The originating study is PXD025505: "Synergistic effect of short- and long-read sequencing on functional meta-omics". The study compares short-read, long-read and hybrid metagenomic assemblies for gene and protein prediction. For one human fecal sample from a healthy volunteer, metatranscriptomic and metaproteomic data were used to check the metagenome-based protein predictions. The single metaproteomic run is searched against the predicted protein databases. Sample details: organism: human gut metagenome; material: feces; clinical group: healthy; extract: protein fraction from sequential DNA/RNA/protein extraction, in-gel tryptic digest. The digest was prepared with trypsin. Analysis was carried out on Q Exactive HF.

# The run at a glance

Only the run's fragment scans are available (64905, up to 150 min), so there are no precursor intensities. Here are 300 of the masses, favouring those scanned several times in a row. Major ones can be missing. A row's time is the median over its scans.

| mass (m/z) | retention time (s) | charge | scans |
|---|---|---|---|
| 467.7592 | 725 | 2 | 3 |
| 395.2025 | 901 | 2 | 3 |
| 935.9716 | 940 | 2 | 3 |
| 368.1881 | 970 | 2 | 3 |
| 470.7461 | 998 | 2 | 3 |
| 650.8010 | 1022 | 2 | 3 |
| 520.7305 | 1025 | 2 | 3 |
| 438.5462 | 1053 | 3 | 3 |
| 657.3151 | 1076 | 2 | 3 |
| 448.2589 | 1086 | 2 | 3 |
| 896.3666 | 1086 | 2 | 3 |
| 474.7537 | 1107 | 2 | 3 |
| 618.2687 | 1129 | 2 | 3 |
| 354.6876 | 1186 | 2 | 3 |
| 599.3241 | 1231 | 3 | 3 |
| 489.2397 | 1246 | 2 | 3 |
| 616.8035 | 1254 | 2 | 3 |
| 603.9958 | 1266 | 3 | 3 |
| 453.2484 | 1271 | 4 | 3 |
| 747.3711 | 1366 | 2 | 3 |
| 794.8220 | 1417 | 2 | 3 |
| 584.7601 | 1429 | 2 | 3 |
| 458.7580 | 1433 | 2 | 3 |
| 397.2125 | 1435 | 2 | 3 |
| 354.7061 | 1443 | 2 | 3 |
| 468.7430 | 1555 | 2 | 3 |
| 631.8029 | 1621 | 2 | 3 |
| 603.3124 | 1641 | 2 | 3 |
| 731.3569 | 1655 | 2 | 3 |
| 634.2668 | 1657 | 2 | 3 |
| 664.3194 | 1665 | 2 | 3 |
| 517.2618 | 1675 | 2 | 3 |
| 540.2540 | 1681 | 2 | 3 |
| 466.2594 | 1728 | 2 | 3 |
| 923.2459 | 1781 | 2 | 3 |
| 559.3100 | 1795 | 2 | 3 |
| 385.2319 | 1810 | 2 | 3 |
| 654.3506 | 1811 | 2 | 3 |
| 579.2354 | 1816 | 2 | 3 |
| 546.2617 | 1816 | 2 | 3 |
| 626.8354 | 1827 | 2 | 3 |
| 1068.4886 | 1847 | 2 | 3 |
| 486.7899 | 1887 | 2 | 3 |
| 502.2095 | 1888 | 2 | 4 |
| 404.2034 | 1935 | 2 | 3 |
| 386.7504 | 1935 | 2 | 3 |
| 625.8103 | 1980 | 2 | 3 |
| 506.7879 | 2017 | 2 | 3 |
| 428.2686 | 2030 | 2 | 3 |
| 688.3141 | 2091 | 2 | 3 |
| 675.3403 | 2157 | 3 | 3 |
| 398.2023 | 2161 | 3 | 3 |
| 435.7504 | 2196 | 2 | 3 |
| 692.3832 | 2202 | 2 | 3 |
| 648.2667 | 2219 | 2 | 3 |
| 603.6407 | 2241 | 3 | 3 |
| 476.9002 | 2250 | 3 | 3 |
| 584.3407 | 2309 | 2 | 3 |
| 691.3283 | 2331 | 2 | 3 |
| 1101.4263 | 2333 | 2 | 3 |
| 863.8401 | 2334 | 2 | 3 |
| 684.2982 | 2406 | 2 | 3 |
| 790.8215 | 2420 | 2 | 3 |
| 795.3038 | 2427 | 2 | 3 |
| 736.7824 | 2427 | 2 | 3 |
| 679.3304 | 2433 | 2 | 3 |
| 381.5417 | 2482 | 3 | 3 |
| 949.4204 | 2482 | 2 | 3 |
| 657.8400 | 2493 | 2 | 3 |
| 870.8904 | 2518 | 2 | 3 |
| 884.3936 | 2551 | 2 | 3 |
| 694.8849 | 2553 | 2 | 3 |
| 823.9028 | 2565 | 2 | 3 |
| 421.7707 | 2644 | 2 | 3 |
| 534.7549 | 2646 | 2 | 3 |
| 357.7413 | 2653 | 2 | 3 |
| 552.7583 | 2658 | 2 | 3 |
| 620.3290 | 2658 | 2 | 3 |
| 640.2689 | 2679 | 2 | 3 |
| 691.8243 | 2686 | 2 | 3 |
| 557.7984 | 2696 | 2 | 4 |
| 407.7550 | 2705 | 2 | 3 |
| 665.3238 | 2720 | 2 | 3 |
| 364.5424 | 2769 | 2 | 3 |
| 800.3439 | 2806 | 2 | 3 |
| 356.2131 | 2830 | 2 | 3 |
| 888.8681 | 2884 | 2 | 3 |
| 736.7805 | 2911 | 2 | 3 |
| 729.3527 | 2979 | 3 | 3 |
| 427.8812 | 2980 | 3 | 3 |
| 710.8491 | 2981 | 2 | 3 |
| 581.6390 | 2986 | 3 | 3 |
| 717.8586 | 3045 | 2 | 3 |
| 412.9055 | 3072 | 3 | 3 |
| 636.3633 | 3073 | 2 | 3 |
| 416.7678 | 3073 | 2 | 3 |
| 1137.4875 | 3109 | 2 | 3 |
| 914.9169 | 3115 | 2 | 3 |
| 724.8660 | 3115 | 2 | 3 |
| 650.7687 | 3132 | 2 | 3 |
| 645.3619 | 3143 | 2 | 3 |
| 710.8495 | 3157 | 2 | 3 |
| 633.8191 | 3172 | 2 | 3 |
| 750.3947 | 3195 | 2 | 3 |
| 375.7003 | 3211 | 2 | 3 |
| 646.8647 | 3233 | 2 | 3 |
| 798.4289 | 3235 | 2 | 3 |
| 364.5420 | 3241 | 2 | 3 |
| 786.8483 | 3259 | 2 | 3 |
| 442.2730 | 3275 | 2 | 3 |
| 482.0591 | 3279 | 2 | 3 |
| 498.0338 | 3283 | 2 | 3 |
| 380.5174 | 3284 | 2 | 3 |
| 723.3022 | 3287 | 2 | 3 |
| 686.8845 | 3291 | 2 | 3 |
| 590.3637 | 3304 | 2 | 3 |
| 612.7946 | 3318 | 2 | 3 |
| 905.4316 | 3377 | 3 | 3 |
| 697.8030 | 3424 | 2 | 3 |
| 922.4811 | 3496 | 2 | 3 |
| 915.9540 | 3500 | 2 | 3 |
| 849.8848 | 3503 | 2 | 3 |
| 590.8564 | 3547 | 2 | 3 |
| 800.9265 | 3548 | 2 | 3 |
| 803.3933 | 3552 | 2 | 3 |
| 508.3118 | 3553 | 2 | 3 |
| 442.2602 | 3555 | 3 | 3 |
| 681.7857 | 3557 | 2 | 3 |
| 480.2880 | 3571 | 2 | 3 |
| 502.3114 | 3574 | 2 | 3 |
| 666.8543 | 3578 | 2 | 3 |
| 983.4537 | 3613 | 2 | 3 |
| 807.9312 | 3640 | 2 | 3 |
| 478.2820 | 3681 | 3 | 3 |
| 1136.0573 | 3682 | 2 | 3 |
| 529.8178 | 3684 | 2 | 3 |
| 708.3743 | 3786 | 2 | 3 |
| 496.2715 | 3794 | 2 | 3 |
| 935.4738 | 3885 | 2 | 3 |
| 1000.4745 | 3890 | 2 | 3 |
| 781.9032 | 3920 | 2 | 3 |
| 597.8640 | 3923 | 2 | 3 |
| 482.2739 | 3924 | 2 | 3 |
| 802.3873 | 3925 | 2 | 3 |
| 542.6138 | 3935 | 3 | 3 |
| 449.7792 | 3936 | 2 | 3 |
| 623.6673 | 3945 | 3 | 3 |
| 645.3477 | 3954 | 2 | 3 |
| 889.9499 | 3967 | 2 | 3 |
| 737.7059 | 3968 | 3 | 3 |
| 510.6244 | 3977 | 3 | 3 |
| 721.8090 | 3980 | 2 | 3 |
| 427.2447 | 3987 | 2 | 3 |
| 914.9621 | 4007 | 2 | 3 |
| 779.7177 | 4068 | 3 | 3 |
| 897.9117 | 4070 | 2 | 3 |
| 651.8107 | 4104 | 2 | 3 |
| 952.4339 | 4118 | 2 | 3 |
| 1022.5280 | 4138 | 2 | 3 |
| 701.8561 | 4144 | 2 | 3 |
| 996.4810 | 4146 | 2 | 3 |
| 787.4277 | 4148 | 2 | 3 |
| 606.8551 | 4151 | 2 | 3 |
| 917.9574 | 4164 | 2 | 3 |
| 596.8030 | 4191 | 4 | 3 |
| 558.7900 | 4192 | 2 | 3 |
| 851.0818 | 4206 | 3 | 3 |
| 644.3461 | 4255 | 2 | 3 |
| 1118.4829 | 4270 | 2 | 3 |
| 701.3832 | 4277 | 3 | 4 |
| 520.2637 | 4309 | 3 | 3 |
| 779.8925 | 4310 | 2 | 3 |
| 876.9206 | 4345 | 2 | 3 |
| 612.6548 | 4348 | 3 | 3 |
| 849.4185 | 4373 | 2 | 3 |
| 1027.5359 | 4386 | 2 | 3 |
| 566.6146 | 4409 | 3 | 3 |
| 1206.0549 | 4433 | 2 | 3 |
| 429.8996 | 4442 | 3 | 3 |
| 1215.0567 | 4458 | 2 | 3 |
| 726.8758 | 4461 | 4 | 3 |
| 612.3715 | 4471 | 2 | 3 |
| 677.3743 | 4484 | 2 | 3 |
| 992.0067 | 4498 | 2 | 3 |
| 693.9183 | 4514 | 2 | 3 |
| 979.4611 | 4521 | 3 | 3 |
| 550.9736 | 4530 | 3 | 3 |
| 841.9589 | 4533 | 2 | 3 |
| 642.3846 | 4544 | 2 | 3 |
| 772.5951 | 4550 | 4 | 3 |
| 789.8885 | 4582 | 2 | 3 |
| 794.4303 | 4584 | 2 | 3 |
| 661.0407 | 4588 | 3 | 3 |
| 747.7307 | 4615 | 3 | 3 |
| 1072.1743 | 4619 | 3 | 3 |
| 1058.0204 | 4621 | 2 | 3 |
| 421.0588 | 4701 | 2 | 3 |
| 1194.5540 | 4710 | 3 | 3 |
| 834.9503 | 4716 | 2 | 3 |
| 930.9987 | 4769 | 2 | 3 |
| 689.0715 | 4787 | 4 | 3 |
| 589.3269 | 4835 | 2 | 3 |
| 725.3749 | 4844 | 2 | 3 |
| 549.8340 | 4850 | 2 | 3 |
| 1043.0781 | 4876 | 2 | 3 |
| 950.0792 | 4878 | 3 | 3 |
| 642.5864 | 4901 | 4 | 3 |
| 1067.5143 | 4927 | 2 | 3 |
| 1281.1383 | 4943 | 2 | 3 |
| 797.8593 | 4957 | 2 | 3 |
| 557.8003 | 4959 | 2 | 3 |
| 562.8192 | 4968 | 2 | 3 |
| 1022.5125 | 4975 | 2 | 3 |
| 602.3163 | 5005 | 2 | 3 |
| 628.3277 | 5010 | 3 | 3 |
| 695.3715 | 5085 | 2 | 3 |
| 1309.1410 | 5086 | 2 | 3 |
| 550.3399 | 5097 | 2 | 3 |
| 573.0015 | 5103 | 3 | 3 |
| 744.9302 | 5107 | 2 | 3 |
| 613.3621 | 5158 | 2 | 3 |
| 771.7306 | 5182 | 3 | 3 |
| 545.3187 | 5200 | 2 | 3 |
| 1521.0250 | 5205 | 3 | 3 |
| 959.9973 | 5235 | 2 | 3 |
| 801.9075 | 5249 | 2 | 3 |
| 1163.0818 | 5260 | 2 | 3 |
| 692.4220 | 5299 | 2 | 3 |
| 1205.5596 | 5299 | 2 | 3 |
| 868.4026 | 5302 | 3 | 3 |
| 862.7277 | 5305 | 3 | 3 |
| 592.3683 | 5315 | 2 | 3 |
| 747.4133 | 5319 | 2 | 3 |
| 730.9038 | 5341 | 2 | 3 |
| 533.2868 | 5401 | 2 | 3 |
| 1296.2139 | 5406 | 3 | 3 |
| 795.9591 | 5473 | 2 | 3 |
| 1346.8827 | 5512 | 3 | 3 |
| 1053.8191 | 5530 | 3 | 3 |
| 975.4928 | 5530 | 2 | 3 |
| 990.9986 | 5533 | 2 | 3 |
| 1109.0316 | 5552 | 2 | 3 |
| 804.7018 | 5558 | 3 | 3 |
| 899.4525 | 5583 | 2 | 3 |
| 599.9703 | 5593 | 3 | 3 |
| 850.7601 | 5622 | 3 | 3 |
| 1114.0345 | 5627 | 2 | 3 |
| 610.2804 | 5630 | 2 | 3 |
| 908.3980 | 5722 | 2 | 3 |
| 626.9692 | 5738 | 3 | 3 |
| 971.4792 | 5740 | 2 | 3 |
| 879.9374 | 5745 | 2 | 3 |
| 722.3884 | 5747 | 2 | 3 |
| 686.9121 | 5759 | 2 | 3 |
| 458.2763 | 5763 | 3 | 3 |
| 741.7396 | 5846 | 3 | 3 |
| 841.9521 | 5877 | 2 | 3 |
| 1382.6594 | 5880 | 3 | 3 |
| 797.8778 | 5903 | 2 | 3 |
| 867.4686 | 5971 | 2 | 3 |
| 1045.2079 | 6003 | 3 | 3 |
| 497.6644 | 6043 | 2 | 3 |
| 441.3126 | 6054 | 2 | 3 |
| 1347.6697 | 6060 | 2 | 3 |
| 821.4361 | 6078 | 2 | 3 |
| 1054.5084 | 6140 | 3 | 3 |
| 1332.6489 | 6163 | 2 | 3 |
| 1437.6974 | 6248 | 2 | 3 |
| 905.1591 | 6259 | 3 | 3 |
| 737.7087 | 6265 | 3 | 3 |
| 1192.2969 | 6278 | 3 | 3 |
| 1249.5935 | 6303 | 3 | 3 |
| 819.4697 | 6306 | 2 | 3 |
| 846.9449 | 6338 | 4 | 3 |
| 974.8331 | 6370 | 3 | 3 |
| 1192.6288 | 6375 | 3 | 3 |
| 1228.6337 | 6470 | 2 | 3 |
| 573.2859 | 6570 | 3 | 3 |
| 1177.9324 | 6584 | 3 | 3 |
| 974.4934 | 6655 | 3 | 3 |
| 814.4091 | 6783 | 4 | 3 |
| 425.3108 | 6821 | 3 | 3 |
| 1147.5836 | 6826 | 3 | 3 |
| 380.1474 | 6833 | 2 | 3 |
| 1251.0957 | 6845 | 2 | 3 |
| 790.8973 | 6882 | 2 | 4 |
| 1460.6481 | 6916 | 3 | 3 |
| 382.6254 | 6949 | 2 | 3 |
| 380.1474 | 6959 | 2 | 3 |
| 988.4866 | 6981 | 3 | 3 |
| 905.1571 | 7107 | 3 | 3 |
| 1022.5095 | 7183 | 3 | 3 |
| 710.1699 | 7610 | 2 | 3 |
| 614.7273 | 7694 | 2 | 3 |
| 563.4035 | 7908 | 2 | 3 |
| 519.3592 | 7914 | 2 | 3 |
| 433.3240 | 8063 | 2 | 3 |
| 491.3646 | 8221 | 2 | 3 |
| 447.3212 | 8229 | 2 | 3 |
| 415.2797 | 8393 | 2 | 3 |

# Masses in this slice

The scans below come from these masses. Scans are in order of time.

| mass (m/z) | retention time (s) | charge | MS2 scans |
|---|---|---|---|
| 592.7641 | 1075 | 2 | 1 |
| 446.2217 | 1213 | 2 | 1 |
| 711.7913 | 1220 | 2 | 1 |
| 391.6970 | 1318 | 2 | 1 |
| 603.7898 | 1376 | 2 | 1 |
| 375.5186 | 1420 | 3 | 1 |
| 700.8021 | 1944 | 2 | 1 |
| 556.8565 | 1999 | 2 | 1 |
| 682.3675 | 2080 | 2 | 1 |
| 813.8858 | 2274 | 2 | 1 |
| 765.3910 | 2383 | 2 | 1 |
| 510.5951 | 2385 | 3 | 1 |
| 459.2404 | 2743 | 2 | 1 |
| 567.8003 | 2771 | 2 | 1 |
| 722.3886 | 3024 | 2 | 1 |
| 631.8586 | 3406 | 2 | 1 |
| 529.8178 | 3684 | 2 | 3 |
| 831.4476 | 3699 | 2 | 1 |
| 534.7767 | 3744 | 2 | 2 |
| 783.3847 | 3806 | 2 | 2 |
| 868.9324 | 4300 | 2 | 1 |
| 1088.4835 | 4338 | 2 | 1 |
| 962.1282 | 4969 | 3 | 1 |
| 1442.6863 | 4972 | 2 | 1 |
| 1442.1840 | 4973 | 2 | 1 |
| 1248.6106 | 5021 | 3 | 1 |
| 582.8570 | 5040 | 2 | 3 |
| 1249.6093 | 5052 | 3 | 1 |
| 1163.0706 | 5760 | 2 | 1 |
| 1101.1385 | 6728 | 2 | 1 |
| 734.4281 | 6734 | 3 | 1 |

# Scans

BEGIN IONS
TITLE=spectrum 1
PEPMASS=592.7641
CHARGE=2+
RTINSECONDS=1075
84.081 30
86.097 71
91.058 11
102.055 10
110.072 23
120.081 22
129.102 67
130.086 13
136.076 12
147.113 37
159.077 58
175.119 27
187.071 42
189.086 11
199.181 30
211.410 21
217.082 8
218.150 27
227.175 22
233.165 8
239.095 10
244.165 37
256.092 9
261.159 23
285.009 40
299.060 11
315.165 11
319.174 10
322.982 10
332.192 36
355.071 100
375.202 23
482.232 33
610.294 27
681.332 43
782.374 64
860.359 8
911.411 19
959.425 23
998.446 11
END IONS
Annotation: [(175.119, "y1"), (319.174, "y3"), (482.232, "y4"), (610.294, "y5"), (681.332, "y6"), (782.374, "y7"), (911.411, "y8"), (998.446, "y9"), (187.071, "b2"), (256.092, "b3-H2O"), (159.077, "a2"), (102.055, "Imm-E"), (136.076, "Imm-Y")]
Likeliest peptide: DASETAQYGSR
Probability: 0.99
Other candidates: -

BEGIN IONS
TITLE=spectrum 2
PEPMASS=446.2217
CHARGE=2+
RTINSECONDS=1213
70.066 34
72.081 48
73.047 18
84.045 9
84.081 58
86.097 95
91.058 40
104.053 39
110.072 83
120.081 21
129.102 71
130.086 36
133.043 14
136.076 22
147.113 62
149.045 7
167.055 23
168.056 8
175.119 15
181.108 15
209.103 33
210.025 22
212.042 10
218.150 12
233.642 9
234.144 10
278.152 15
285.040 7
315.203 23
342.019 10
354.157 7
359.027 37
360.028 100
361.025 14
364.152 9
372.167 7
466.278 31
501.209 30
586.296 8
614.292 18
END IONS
Annotation: [(147.113, "y1"), (278.152, "y2"), (209.103, "b2"), (372.167, "b3"), (501.209, "b4"), (614.292, "b5"), (129.102, "y1-H2O"), (130.086, "y1-NH3"), (354.157, "b3-H2O"), (181.108, "a2"), (586.296, "a5"), (364.152, "int. AYE"), (84.045, "Imm-E-H2O"), (84.081, "Imm-K-NH3"), (86.097, "Imm-L/I"), (104.053, "Imm-M"), (110.072, "Imm-H"), (136.076, "Imm-Y")]
Likeliest peptide: HAYEIMK
Probability: 0.98
Other candidates: -

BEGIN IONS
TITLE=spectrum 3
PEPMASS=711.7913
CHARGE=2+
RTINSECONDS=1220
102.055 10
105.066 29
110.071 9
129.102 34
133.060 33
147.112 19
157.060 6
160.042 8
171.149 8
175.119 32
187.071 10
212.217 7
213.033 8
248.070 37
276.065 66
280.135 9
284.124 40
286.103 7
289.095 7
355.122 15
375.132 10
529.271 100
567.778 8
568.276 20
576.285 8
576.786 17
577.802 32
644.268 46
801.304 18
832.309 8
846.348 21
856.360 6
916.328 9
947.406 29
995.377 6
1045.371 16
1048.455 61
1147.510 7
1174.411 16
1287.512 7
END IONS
Annotation: [(175.119, "y1"), (529.271, "y4"), (846.348, "y7"), (947.406, "y8"), (1048.455, "y9"), (1147.510, "y10"), (276.065, "b2"), (375.132, "b3"), (248.070, "a2"), (102.055, "Imm-E")]
Likeliest peptide: DC[Carbamidomethyl]VTTSDDPQER
Probability: 0.99
Other candidates: -

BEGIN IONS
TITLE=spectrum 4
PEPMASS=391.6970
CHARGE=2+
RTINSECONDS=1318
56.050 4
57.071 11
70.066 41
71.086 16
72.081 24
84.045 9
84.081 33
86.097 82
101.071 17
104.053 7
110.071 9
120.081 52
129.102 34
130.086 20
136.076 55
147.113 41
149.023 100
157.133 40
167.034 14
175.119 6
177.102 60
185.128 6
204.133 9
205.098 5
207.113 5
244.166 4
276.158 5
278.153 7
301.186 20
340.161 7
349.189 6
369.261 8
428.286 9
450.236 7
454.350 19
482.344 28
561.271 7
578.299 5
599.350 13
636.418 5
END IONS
Annotation: [(147.113, "y1"), (278.153, "y2"), (349.189, "y3"), (450.236, "y4"), (578.299, "y5"), (205.098, "b2"), (129.102, "y1-H2O"), (130.086, "y1-NH3"), (561.271, "y5-NH3"), (177.102, "a2"), (84.045, "Imm-Q-NH3"), (84.081, "Imm-K-NH3"), (101.071, "Imm-Q"), (104.053, "Imm-M"), (120.081, "Imm-F")]
Likeliest peptide: GFQTAMK
Probability: 0.85
Other candidates: -

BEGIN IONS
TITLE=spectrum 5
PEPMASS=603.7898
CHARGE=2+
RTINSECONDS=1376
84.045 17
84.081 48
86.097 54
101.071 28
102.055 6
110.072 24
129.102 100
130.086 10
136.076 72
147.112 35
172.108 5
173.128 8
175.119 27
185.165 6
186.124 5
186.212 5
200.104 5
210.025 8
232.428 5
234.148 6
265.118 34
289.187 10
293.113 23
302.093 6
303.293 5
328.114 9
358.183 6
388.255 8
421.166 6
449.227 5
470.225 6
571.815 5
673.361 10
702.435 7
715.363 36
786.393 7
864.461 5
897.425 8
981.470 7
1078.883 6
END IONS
Annotation: [(147.112, "y1"), (289.187, "y3"), (388.255, "y4"), (715.363, "y7"), (358.183, "y7^2"), (786.393, "y8"), (293.113, "b2"), (421.166, "b3"), (129.102, "y1-H2O"), (130.086, "y1-NH3"), (897.425, "y9-NH3"), (265.118, "a2"), (328.114, "int. PDD"), (84.045, "Imm-E-H2O"), (84.081, "Imm-K-NH3"), (101.071, "Imm-Q"), (102.055, "Imm-E"), (136.076, "Imm-Y")]
Likeliest peptide: YEQAPDDVAAK
Probability: 0.90
Other candidates: -

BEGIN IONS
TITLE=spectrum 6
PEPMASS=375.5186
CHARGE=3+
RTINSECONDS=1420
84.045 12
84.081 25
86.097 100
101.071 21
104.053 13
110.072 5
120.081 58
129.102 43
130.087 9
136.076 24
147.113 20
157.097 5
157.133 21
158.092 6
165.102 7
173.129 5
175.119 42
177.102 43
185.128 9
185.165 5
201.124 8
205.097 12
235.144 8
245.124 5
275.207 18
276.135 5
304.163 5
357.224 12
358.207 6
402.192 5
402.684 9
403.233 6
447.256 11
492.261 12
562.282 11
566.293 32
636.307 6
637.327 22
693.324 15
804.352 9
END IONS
Annotation: [(147.113, "y1"), (275.207, "y2"), (447.256, "y4"), (562.282, "y5"), (693.324, "y6"), (157.097, "b2"), (304.163, "b3"), (130.087, "y1-NH3"), (804.352, "y7-NH3"), (402.192, "y7-H2O^2"), (402.684, "y7-NH3^2"), (129.102, "a2"), (84.045, "Imm-Q-NH3"), (84.081, "Imm-K-NH3"), (101.071, "Imm-Q"), (104.053, "Imm-M"), (120.081, "Imm-F")]
Likeliest peptide: VGFQMDGDKK
Probability: 0.99
Other candidates: -

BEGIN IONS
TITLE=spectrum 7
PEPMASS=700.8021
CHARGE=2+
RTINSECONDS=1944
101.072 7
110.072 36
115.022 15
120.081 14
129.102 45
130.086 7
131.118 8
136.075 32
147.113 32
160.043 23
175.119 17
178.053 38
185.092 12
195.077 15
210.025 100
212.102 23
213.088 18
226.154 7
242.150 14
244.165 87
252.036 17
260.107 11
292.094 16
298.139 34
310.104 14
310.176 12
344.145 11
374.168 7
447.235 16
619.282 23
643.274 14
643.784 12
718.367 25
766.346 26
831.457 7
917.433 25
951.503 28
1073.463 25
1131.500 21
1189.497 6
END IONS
Annotation: [(147.113, "y1"), (310.176, "y2"), (447.235, "y3"), (619.282, "y5"), (766.346, "y6"), (1073.463, "y9"), (643.274, "y11^2"), (212.102, "b2"), (129.102, "y1-H2O"), (130.086, "y1-NH3"), (195.077, "b2-NH3"), (310.104, "b3-NH3"), (110.072, "Imm-H"), (120.081, "Imm-F"), (136.075, "Imm-Y")]
Likeliest peptide: NPDGSYFGDHYK as its M+1 isotope
Probability: 0.99
Other candidates: -

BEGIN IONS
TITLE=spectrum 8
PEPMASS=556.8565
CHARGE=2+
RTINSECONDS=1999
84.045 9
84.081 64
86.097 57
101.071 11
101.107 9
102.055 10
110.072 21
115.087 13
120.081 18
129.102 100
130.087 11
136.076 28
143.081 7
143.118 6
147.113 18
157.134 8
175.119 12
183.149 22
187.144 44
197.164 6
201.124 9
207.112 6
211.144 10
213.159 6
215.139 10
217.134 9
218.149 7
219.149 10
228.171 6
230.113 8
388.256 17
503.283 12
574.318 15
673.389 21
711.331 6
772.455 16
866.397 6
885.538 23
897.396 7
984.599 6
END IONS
Annotation: [(147.113, "y1"), (218.149, "y2"), (388.256, "y4"), (503.283, "y5"), (574.318, "y6"), (673.389, "y7"), (772.455, "y8"), (885.538, "y9"), (984.599, "y10"), (228.171, "b2"), (129.102, "y1-H2O"), (130.087, "y1-NH3"), (201.124, "y2-NH3"), (211.144, "b2-NH3"), (101.107, "a1"), (84.081, "Imm-K-NH3"), (86.097, "Imm-L/I")]
Likeliest peptide: KVLVVAN[Deamidated]GLAK
Probability: 0.99
Other candidates: -

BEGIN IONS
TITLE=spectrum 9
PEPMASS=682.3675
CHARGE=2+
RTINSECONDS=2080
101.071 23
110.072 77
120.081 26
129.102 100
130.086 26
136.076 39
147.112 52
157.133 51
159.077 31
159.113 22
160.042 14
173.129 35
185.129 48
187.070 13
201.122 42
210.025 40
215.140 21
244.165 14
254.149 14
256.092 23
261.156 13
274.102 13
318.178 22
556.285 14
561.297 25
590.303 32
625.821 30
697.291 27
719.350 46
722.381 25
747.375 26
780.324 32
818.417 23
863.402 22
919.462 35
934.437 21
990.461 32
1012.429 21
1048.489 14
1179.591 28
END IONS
Annotation: -
Likeliest peptide: unassigned

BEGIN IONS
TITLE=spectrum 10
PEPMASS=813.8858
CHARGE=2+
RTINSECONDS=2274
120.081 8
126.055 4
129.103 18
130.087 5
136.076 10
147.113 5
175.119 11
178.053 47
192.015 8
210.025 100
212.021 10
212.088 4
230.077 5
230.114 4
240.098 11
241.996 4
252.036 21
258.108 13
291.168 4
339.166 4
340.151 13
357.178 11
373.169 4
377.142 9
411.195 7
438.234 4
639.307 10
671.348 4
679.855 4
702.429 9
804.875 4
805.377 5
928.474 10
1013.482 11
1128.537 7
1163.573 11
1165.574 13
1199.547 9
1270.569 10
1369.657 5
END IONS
Annotation: [(147.113, "y1"), (639.307, "y6"), (1013.482, "y10"), (1128.537, "y11"), (1199.547, "y12"), (1270.569, "y13"), (1369.657, "y14"), (258.108, "b2"), (357.178, "b3"), (129.103, "y1-H2O"), (130.087, "y1-NH3"), (240.098, "b2-H2O"), (339.166, "b3-H2O"), (340.151, "b3-NH3"), (411.195, "b4-NH3"), (230.114, "a2"), (804.875, "precursor-H2O^2"), (805.377, "precursor-NH3^2"), (120.081, "Imm-F")]
Likeliest peptide: QEVAADSSSISGSNFK
Probability: 0.90
Other candidates: -

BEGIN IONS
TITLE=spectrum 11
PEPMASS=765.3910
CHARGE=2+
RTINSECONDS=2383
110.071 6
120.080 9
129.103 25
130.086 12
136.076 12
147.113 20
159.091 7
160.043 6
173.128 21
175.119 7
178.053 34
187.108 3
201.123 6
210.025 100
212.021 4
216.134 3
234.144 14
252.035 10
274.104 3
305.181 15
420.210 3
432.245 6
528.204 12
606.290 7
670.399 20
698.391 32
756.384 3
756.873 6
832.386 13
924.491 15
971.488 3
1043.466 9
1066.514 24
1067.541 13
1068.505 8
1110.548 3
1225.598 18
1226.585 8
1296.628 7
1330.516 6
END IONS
Annotation: [(147.113, "y1"), (234.144, "y2"), (305.181, "y3"), (420.210, "y4"), (606.290, "y5"), (832.386, "y7"), (698.391, "b7"), (924.491, "b9"), (1110.548, "b10"), (1225.598, "b11"), (1296.628, "b12"), (129.103, "y1-H2O"), (130.086, "y1-NH3"), (216.134, "y2-H2O"), (670.399, "a7"), (756.384, "precursor-H2O^2"), (756.873, "precursor-NH3^2"), (274.104, "int. DAS"), (159.091, "Imm-W")]
Likeliest peptide: RGTAVNVPEWDASK
Probability: 0.90
Other candidates: -

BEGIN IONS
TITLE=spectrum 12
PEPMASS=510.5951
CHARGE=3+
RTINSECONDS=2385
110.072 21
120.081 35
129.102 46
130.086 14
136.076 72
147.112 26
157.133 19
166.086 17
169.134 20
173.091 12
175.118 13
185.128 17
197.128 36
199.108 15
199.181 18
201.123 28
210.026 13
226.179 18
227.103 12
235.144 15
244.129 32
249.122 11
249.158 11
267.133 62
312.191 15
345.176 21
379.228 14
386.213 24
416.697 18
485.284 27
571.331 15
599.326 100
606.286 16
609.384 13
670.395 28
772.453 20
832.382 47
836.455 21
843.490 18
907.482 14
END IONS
The same neutral mass as scan 11, at another charge and at about the same time. Recurring here: scan 11's y1, y5 and y7.
Annotation: [(147.112, "y1"), (606.286, "y5"), (832.382, "y7"), (416.697, "y7^2"), (386.213, "b4"), (485.284, "b5"), (599.326, "b6"), (129.102, "y1-H2O"), (130.086, "y1-NH3"), (571.331, "a6")]
Likeliest peptide: RGTAVNVPEWDASK
Probability: 0.90
Other candidates: -

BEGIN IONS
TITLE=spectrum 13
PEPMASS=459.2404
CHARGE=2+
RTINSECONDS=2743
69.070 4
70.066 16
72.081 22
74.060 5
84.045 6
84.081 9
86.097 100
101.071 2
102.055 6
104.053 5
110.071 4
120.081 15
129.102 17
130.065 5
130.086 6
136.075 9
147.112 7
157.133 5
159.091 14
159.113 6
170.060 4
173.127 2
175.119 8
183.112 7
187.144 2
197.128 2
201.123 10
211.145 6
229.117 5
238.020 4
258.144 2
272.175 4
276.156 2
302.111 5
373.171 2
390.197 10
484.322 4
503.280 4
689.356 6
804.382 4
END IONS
Annotation: [(147.112, "y1"), (276.156, "y2"), (390.197, "y3"), (503.280, "y4"), (689.356, "y5"), (804.382, "y6"), (229.117, "b2"), (129.102, "y1-H2O"), (130.086, "y1-NH3"), (258.144, "y2-H2O"), (373.171, "y3-NH3"), (201.123, "a2"), (302.111, "int. DW"), (84.045, "Imm-E-H2O"), (84.081, "Imm-K-NH3"), (86.097, "Imm-L/I"), (102.055, "Imm-E"), (159.091, "Imm-W")]
Likeliest peptide: IDWINEK
Probability: 0.99
Other candidates: -

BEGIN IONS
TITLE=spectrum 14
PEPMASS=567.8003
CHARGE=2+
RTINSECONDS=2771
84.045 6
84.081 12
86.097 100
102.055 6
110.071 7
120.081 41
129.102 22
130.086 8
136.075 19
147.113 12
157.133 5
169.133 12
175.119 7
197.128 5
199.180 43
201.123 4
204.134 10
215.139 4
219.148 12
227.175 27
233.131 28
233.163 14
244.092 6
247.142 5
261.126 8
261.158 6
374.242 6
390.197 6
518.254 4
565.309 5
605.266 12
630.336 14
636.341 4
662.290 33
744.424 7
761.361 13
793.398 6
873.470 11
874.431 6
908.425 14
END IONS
Annotation: [(147.113, "y1"), (204.134, "y2"), (605.266, "y6"), (662.290, "y7"), (761.361, "y8"), (908.425, "y9"), (227.175, "b2"), (374.242, "b3"), (129.102, "y1-H2O"), (130.086, "y1-NH3"), (199.180, "a2"), (219.148, "int. FV-CO"), (233.163, "int. IF-CO"), (247.142, "int. FV"), (261.158, "int. IF"), (84.081, "Imm-K-NH3"), (86.097, "Imm-L/I"), (120.081, "Imm-F")]
Likeliest peptide: IIFVGPSGC[Carbamidomethyl]GK
Probability: 0.99
Other candidates: -

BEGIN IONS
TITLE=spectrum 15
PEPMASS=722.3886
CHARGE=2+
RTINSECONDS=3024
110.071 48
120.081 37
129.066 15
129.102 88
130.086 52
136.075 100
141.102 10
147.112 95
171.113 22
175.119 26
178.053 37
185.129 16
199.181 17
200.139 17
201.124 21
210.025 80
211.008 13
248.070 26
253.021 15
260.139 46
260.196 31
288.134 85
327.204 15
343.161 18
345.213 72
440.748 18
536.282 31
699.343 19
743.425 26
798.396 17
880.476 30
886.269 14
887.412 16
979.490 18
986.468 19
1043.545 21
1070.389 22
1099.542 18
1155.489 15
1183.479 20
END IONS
Annotation: [(147.112, "y1"), (345.213, "y3"), (743.425, "y7"), (880.476, "y8"), (440.748, "y8^2"), (1043.545, "y9"), (288.134, "b2"), (887.412, "b7"), (986.468, "b8"), (1099.542, "b9"), (129.102, "y1-H2O"), (130.086, "y1-NH3"), (327.204, "y3-H2O"), (260.139, "a2"), (110.071, "Imm-H"), (136.075, "Imm-Y")]
Likeliest peptide: TWIYHGEVLPTK
Probability: 0.99
Other candidates: -

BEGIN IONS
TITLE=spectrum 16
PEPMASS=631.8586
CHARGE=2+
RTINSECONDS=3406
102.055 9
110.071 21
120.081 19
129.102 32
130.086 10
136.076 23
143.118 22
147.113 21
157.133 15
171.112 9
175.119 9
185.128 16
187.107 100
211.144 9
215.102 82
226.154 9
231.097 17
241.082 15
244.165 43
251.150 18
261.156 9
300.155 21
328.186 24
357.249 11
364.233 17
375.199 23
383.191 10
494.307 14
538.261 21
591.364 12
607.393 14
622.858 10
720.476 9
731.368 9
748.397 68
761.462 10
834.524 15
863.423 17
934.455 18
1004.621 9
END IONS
Annotation: [(147.113, "y1"), (244.165, "y2"), (357.249, "y3"), (494.307, "y4"), (607.393, "y5"), (720.476, "y6"), (834.524, "y7"), (1004.621, "y9"), (129.102, "y1-H2O"), (130.086, "y1-NH3"), (226.154, "y2-H2O"), (241.082, "b2-H2O"), (102.055, "a1"), (231.097, "a2"), (622.858, "precursor-H2O^2"), (300.155, "int. EGL"), (364.233, "int. IIH"), (110.071, "Imm-H")]
Likeliest peptide: EEGLNIIHLPK
Probability: 0.99
Other candidates: -
Likely co-fragmented peptide: DVLADPIYNNK, 2+, precursor 631.32. Ions: b2 215.102, y2 261.156, b3 328.186, y3 375.199, y4 538.261, y6 748.397, y7 863.423, y8 934.455

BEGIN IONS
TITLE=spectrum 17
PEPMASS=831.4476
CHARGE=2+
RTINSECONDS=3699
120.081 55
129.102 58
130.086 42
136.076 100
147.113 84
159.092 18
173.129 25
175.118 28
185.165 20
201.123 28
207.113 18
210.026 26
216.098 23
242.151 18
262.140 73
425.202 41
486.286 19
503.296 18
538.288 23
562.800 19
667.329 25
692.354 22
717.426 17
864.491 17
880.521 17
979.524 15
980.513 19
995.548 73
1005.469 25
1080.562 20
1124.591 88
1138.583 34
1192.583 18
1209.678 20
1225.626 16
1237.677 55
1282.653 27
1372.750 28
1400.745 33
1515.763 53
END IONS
Annotation: [(147.113, "y1"), (262.140, "y2"), (425.202, "y3"), (538.288, "y4"), (667.329, "y5"), (1192.583, "y10"), (201.123, "b2"), (880.521, "b8"), (995.548, "b9"), (1124.591, "b10"), (562.800, "b10^2"), (1237.677, "b11"), (1400.745, "b12"), (1515.763, "b13"), (129.102, "y1-H2O"), (130.086, "y1-NH3"), (692.354, "b12-NH3^2"), (173.129, "a2"), (1209.678, "a11"), (1372.750, "a12"), (136.076, "Imm-Y")]
Likeliest peptide: SLIRPELADELYDK
Probability: 0.90
Other candidates: -

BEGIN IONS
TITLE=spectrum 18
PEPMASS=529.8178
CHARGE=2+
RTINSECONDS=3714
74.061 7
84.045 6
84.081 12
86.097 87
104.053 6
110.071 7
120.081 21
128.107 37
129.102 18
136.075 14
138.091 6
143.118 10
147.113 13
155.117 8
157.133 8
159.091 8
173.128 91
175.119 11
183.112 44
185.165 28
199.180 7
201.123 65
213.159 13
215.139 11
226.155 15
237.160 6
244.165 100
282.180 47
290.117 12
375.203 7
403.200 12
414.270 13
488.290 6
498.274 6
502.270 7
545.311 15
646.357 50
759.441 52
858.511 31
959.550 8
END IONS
Annotation: [(147.113, "y1"), (244.165, "y2"), (414.270, "y4"), (545.311, "y5"), (646.357, "y6"), (759.441, "y7"), (858.511, "y8"), (959.550, "y9"), (201.123, "b2"), (129.102, "y1-H2O"), (226.155, "y2-H2O"), (183.112, "b2-H2O"), (282.180, "b3-H2O"), (173.128, "a2"), (185.165, "int. VL-CO"), (213.159, "int. VL"), (215.139, "int. LT"), (290.117, "int. TMG"), (403.200, "int. LTMG"), (74.061, "Imm-T"), (84.081, "Imm-K-NH3"), (86.097, "Imm-L/I"), (104.053, "Imm-M")]
Likeliest peptide: VTVLTMGLPK
Probability: 0.99
Other candidates: -

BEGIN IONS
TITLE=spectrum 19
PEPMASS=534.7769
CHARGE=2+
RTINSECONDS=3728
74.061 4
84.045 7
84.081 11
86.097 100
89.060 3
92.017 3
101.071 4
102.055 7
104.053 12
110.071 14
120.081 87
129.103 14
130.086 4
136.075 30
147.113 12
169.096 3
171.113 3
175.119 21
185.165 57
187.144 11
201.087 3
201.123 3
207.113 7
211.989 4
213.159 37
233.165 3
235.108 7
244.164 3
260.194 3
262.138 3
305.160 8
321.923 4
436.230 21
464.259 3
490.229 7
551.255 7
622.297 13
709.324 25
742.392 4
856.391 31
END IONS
Annotation: [(175.119, "y1"), (436.230, "y4"), (551.255, "y5"), (622.297, "y6"), (709.324, "y7"), (856.391, "y8"), (213.159, "b2"), (185.165, "a2"), (207.113, "int. FS-CO"), (235.108, "int. FS"), (86.097, "Imm-L/I"), (120.081, "Imm-F")]
Likeliest peptide: VLFSADGFGR
Probability: 0.99
Other candidates: -

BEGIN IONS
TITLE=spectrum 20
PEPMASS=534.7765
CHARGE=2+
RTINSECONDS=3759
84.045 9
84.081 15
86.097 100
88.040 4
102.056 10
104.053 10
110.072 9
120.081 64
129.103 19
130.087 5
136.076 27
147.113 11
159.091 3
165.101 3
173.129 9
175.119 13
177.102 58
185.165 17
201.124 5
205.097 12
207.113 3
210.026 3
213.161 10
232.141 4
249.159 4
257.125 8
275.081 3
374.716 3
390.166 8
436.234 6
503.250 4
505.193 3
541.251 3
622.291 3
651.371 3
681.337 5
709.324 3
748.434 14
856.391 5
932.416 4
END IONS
The same precursor as scan 19. The peaks in common include that scan's b2, y1, y4, y6, y7 and y8.
Annotation: [(175.119, "y1"), (232.141, "y2"), (436.234, "y4"), (622.291, "y6"), (709.324, "y7"), (856.391, "y8"), (213.161, "b2"), (185.165, "a2"), (177.102, "int. GF-CO"), (205.097, "int. GF"), (86.097, "Imm-L/I"), (88.040, "Imm-D"), (120.081, "Imm-F")]
Likeliest peptide: VLFSADGFGR
Probability: 0.99
Other candidates: -

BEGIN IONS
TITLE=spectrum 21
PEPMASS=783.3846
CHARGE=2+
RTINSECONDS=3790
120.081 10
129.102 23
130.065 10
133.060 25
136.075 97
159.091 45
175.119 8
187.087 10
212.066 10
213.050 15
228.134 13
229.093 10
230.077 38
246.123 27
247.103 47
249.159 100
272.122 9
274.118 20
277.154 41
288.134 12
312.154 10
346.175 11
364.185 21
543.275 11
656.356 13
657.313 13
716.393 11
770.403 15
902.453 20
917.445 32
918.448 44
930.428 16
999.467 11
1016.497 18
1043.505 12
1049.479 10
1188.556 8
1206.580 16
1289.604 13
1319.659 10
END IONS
Annotation: [(133.060, "y1"), (247.103, "y2"), (716.393, "y6"), (902.453, "y8"), (1016.497, "y9"), (1289.604, "y11"), (277.154, "b2"), (364.185, "b3"), (1206.580, "b10"), (1319.659, "b11"), (229.093, "y2-H2O"), (230.077, "y2-NH3"), (999.467, "y9-NH3"), (346.175, "b3-H2O"), (1188.556, "b10-H2O"), (249.159, "a2"), (228.134, "int. IN"), (246.123, "int. SW-CO"), (274.118, "int. SW"), (136.075, "Imm-Y"), (159.091, "Imm-W")]
Likeliest peptide: LYSWNGEDKLINN
Probability: 0.99
Other candidates: -

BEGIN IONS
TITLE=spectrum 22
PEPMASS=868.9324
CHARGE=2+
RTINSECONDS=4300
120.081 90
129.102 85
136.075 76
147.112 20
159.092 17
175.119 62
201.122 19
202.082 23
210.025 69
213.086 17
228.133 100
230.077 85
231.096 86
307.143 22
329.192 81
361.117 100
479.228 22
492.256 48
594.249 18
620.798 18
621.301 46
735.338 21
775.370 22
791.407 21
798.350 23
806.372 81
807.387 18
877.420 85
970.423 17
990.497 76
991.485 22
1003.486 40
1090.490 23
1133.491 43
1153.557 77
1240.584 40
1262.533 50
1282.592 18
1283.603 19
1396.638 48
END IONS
Annotation: [(175.119, "y1"), (329.192, "y3"), (492.256, "y4"), (621.301, "y5"), (735.338, "y6"), (806.372, "y7"), (877.420, "y8"), (990.497, "y9"), (1153.557, "y10"), (1282.592, "y11"), (1396.638, "y12"), (228.133, "b2"), (136.075, "Imm-Y"), (1283.603, "y11 13C")]
Likeliest peptide: INLNEYLAANEYPGR
Probability: 0.99
Other candidates: -

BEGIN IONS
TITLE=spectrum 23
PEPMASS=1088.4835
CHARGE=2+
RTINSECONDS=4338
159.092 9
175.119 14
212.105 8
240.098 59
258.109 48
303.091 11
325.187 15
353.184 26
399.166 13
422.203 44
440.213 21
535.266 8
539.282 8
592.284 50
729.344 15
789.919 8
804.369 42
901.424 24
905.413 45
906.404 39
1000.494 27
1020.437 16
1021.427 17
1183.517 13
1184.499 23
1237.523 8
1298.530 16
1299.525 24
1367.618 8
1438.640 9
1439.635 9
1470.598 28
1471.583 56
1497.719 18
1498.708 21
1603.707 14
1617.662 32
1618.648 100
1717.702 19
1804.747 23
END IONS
Annotation: [(175.119, "y1"), (535.266, "y4"), (592.284, "y5"), (804.369, "y7"), (905.413, "y8"), (1020.437, "y9"), (1183.517, "y10"), (1298.530, "y11"), (1470.598, "y13"), (1617.662, "y14"), (1299.525, "y11 13C")]
Likeliest peptide: EKLSVFGDDYDTPDGSC[Carbamidomethyl]IR as its M+2 isotope
Probability: 0.90
Other candidates: -

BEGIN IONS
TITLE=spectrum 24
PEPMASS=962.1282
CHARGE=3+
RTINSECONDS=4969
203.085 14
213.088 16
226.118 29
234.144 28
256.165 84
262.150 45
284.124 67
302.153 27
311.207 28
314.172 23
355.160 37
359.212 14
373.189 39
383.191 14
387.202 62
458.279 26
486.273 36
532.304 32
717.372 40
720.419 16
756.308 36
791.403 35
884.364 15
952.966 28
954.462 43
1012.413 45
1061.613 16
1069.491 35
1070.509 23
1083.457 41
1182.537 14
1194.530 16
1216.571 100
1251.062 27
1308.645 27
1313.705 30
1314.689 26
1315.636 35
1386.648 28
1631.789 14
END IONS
Annotation: [(234.144, "y2"), (532.304, "y5"), (791.403, "y7"), (954.462, "y8"), (1069.491, "y9"), (1216.571, "y10"), (1315.636, "y11"), (1386.648, "y12"), (256.165, "b3"), (387.202, "b4"), (486.273, "b5"), (359.212, "a4"), (458.279, "a5"), (302.153, "int. AMV"), (355.160, "int. PQE")]
Likeliest peptide: AIAMVPQESQADQQAVFDYC[Carbamidomethyl]VANISK as its M+1 isotope
Probability: 0.85
Other candidates: -

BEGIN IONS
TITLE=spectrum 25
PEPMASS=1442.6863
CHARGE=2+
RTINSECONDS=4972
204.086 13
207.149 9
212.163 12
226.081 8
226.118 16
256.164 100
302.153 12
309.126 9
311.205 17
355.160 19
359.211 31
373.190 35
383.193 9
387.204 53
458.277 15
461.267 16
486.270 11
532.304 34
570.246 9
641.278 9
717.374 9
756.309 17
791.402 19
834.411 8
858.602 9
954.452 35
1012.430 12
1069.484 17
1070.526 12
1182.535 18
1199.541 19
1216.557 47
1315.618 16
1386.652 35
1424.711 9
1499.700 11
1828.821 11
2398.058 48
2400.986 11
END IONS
Annotation: [(461.267, "y4"), (532.304, "y5"), (791.402, "y7"), (954.452, "y8"), (1069.484, "y9"), (1216.557, "y10"), (1315.618, "y11"), (1386.652, "y12"), (1828.821, "y16"), (2398.058, "y21"), (1199.541, "y21^2"), (256.164, "b3"), (387.204, "b4"), (486.270, "b5"), (359.211, "a4"), (458.277, "a5"), (226.118, "int. PQ"), (302.153, "int. AMV"), (355.160, "int. PQE"), (570.246, "int. PQESQ")]
Likeliest peptide: AIAMVPQESQADQQAVFDYC[Carbamidomethyl]VANISK as its M+1 isotope
Probability: 0.90
Other candidates: -

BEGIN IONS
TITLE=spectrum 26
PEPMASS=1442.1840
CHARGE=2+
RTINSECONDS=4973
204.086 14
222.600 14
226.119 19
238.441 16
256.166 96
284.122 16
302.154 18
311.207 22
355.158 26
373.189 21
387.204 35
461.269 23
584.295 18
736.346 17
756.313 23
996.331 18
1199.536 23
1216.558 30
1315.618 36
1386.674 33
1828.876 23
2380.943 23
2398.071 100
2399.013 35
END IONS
Annotation: [(461.269, "y4"), (1216.558, "y10"), (1315.618, "y11"), (1386.674, "y12"), (1828.876, "y16"), (2398.071, "y21"), (1199.536, "y21^2"), (256.166, "b3"), (387.204, "b4"), (226.119, "int. PQ"), (302.154, "int. AMV"), (355.158, "int. PQE")]
Likeliest peptide: AIAMVPQESQADQQAVFDYC[Carbamidomethyl]VANISK
Probability: 0.90
Other candidates: -

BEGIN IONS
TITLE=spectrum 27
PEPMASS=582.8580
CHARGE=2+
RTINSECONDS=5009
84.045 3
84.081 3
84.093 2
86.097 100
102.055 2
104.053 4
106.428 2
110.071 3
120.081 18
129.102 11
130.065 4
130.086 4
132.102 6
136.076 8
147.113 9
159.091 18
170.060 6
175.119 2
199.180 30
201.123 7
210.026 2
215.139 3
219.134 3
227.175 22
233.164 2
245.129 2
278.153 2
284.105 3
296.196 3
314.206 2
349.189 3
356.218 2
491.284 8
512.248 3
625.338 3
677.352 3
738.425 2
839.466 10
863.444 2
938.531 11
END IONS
Annotation: [(147.113, "y1"), (278.153, "y2"), (349.189, "y3"), (512.248, "y4"), (625.338, "y5"), (738.425, "y6"), (839.466, "y7"), (938.531, "y8"), (227.175, "b2"), (129.102, "y1-H2O"), (130.086, "y1-NH3"), (199.180, "a2"), (201.123, "int. VT"), (215.139, "int. TL"), (296.196, "int. LVT-H2O"), (314.206, "int. LVT"), (491.284, "int. TLLY"), (84.081, "Imm-K-NH3"), (86.097, "Imm-L/I"), (104.053, "Imm-M"), (136.076, "Imm-Y")]
Likeliest peptide: ILVTLLYAMK
Probability: 0.99
Other candidates: -

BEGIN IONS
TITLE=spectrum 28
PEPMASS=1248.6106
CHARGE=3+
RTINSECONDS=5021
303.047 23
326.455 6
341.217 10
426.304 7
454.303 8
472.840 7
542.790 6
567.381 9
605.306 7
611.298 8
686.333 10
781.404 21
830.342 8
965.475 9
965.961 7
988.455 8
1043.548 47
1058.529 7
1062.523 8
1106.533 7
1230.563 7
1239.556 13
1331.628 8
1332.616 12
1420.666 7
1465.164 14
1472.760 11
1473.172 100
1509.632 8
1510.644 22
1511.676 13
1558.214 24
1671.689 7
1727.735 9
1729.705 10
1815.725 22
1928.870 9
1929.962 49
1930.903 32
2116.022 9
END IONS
Annotation: [(605.306, "y5"), (1043.548, "y9"), (1929.962, "y17"), (965.475, "y17^2"), (2116.022, "y18"), (1058.529, "y18^2"), (1230.563, "y21^2"), (1331.628, "y23^2"), (1473.172, "y26^2"), (1558.214, "y28^2"), (686.333, "b7"), (611.298, "b6-H2O"), (781.404, "b8-H2O")]
Likeliest peptide: LADETVGIPADTTNTEWPAMVEC[Carbamidomethyl]AKPVIEQSTNR
Probability: 0.90
Other candidates: -

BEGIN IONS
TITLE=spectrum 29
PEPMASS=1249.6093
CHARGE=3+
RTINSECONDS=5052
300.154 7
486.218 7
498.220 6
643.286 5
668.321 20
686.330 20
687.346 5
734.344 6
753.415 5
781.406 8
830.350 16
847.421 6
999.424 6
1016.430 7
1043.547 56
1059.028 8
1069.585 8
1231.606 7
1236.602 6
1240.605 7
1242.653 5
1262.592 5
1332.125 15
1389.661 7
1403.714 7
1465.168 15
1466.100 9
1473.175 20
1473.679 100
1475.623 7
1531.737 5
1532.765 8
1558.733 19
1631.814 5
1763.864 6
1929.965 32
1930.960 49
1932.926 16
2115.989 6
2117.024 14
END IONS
Annotation: [(734.344, "y6"), (847.421, "y7"), (1043.547, "y9"), (1531.737, "y13"), (1929.965, "y17"), (1332.125, "y23^2"), (1389.661, "y24^2"), (1473.679, "y26^2"), (1558.733, "y28^2"), (300.154, "b3"), (686.330, "b7"), (1465.168, "y26-NH3^2"), (668.321, "b7-H2O"), (781.406, "b8-H2O"), (486.218, "int. WPAM"), (1930.960, "y17 13C")]
Likeliest peptide: LADETVGIPADTTN[Deamidated]TEWPAMVEC[Carbamidomethyl]AKPVIEQSTNR as its M+2 isotope
Probability: 0.85
Other candidates: -

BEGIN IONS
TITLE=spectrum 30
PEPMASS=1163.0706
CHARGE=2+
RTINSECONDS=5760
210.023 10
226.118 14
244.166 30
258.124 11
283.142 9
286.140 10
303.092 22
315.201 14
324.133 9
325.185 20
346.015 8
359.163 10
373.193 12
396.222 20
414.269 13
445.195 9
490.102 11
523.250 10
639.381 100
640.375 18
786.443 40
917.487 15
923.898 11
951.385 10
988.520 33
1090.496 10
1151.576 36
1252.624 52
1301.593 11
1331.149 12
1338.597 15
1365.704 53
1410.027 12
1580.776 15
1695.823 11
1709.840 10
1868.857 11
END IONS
Annotation: [(244.166, "y2"), (315.201, "y3"), (414.269, "y4"), (639.381, "y6"), (786.443, "y7"), (917.487, "y8"), (988.520, "y9"), (1151.576, "y10"), (1252.624, "y11"), (1365.704, "y12"), (258.124, "b2"), (359.163, "b3"), (226.118, "int. PQ"), (325.185, "int. PQV"), (396.222, "int. PQVA")]
Likeliest peptide: WATQEEDVLTYAMFPQVAPK as its M+1 isotope
Probability: 0.99
Other candidates: -

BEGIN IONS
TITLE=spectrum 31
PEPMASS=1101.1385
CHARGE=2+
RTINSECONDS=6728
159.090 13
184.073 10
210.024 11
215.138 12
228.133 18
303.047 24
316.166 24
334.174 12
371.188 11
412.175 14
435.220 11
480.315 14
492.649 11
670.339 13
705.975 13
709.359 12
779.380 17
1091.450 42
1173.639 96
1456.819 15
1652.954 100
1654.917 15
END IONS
Annotation: [(779.380, "y7"), (1173.639, "y11"), (1456.819, "y14"), (1652.954, "y16"), (334.174, "b3"), (316.166, "b3-H2O"), (215.138, "int. LT"), (480.315, "int. PVGLL")]
Likeliest peptide: FSVLTPVGLLPIAIAGFDIEK as its M+1 isotope
Probability: 0.90
Other candidates: -

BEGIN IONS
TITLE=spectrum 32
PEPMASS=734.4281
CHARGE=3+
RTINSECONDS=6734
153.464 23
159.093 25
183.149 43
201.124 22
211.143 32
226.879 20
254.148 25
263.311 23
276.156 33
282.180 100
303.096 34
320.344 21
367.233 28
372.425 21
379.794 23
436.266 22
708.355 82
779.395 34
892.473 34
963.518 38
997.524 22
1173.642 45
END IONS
Annotation: [(276.156, "y2"), (708.355, "y6"), (779.395, "y7"), (892.473, "y8"), (963.518, "y9"), (1173.642, "y11"), (254.148, "int. PVG"), (282.180, "int. PIA"), (367.233, "int. PVGL")]
Likeliest peptide: FSVLTPVGLLPIAIAGFDIEK as its M+1 isotope
Probability: 0.90
Other candidates: -

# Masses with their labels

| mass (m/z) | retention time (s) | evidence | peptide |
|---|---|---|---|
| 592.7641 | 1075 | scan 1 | DASETAQYGSR |
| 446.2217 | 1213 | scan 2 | HAYEIMK |
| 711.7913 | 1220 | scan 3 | DC[Carbamidomethyl]VTTSDDPQER |
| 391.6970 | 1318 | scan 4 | GFQTAMK |
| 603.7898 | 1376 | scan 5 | YEQAPDDVAAK |
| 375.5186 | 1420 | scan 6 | VGFQMDGDKK |
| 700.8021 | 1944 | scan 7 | NPDGSYFGDHYK as its M+1 isotope |
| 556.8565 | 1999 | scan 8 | KVLVVAN[Deamidated]GLAK |
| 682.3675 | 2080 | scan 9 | no label |
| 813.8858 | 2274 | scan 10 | QEVAADSSSISGSNFK |
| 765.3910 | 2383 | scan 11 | RGTAVNVPEWDASK |
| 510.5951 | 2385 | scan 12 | RGTAVNVPEWDASK |
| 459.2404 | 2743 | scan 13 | IDWINEK |
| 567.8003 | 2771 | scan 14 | IIFVGPSGC[Carbamidomethyl]GK |
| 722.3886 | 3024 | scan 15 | TWIYHGEVLPTK |
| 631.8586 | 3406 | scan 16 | EEGLNIIHLPK |
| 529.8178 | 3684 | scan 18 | VTVLTMGLPK |
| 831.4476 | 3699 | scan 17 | SLIRPELADELYDK |
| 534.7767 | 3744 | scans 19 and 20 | VLFSADGFGR |
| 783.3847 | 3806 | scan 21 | LYSWNGEDKLINN |
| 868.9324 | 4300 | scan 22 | INLNEYLAANEYPGR |
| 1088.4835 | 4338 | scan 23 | EKLSVFGDDYDTPDGSC[Carbamidomethyl]IR as its M+2 isotope |
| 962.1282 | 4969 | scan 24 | AIAMVPQESQADQQAVFDYC[Carbamidomethyl]VANISK as its M+1 isotope |
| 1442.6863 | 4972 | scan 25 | AIAMVPQESQADQQAVFDYC[Carbamidomethyl]VANISK as its M+1 isotope |
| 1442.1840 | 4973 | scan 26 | AIAMVPQESQADQQAVFDYC[Carbamidomethyl]VANISK |
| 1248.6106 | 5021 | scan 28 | LADETVGIPADTTNTEWPAMVEC[Carbamidomethyl]AKPVIEQSTNR |
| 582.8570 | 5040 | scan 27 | ILVTLLYAMK |
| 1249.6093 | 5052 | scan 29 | LADETVGIPADTTN[Deamidated]TEWPAMVEC[Carbamidomethyl]AKPVIEQSTNR as its M+2 isotope |
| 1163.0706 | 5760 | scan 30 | WATQEEDVLTYAMFPQVAPK as its M+1 isotope |
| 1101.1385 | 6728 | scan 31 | FSVLTPVGLLPIAIAGFDIEK as its M+1 isotope |
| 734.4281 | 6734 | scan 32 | FSVLTPVGLLPIAIAGFDIEK as its M+1 isotope |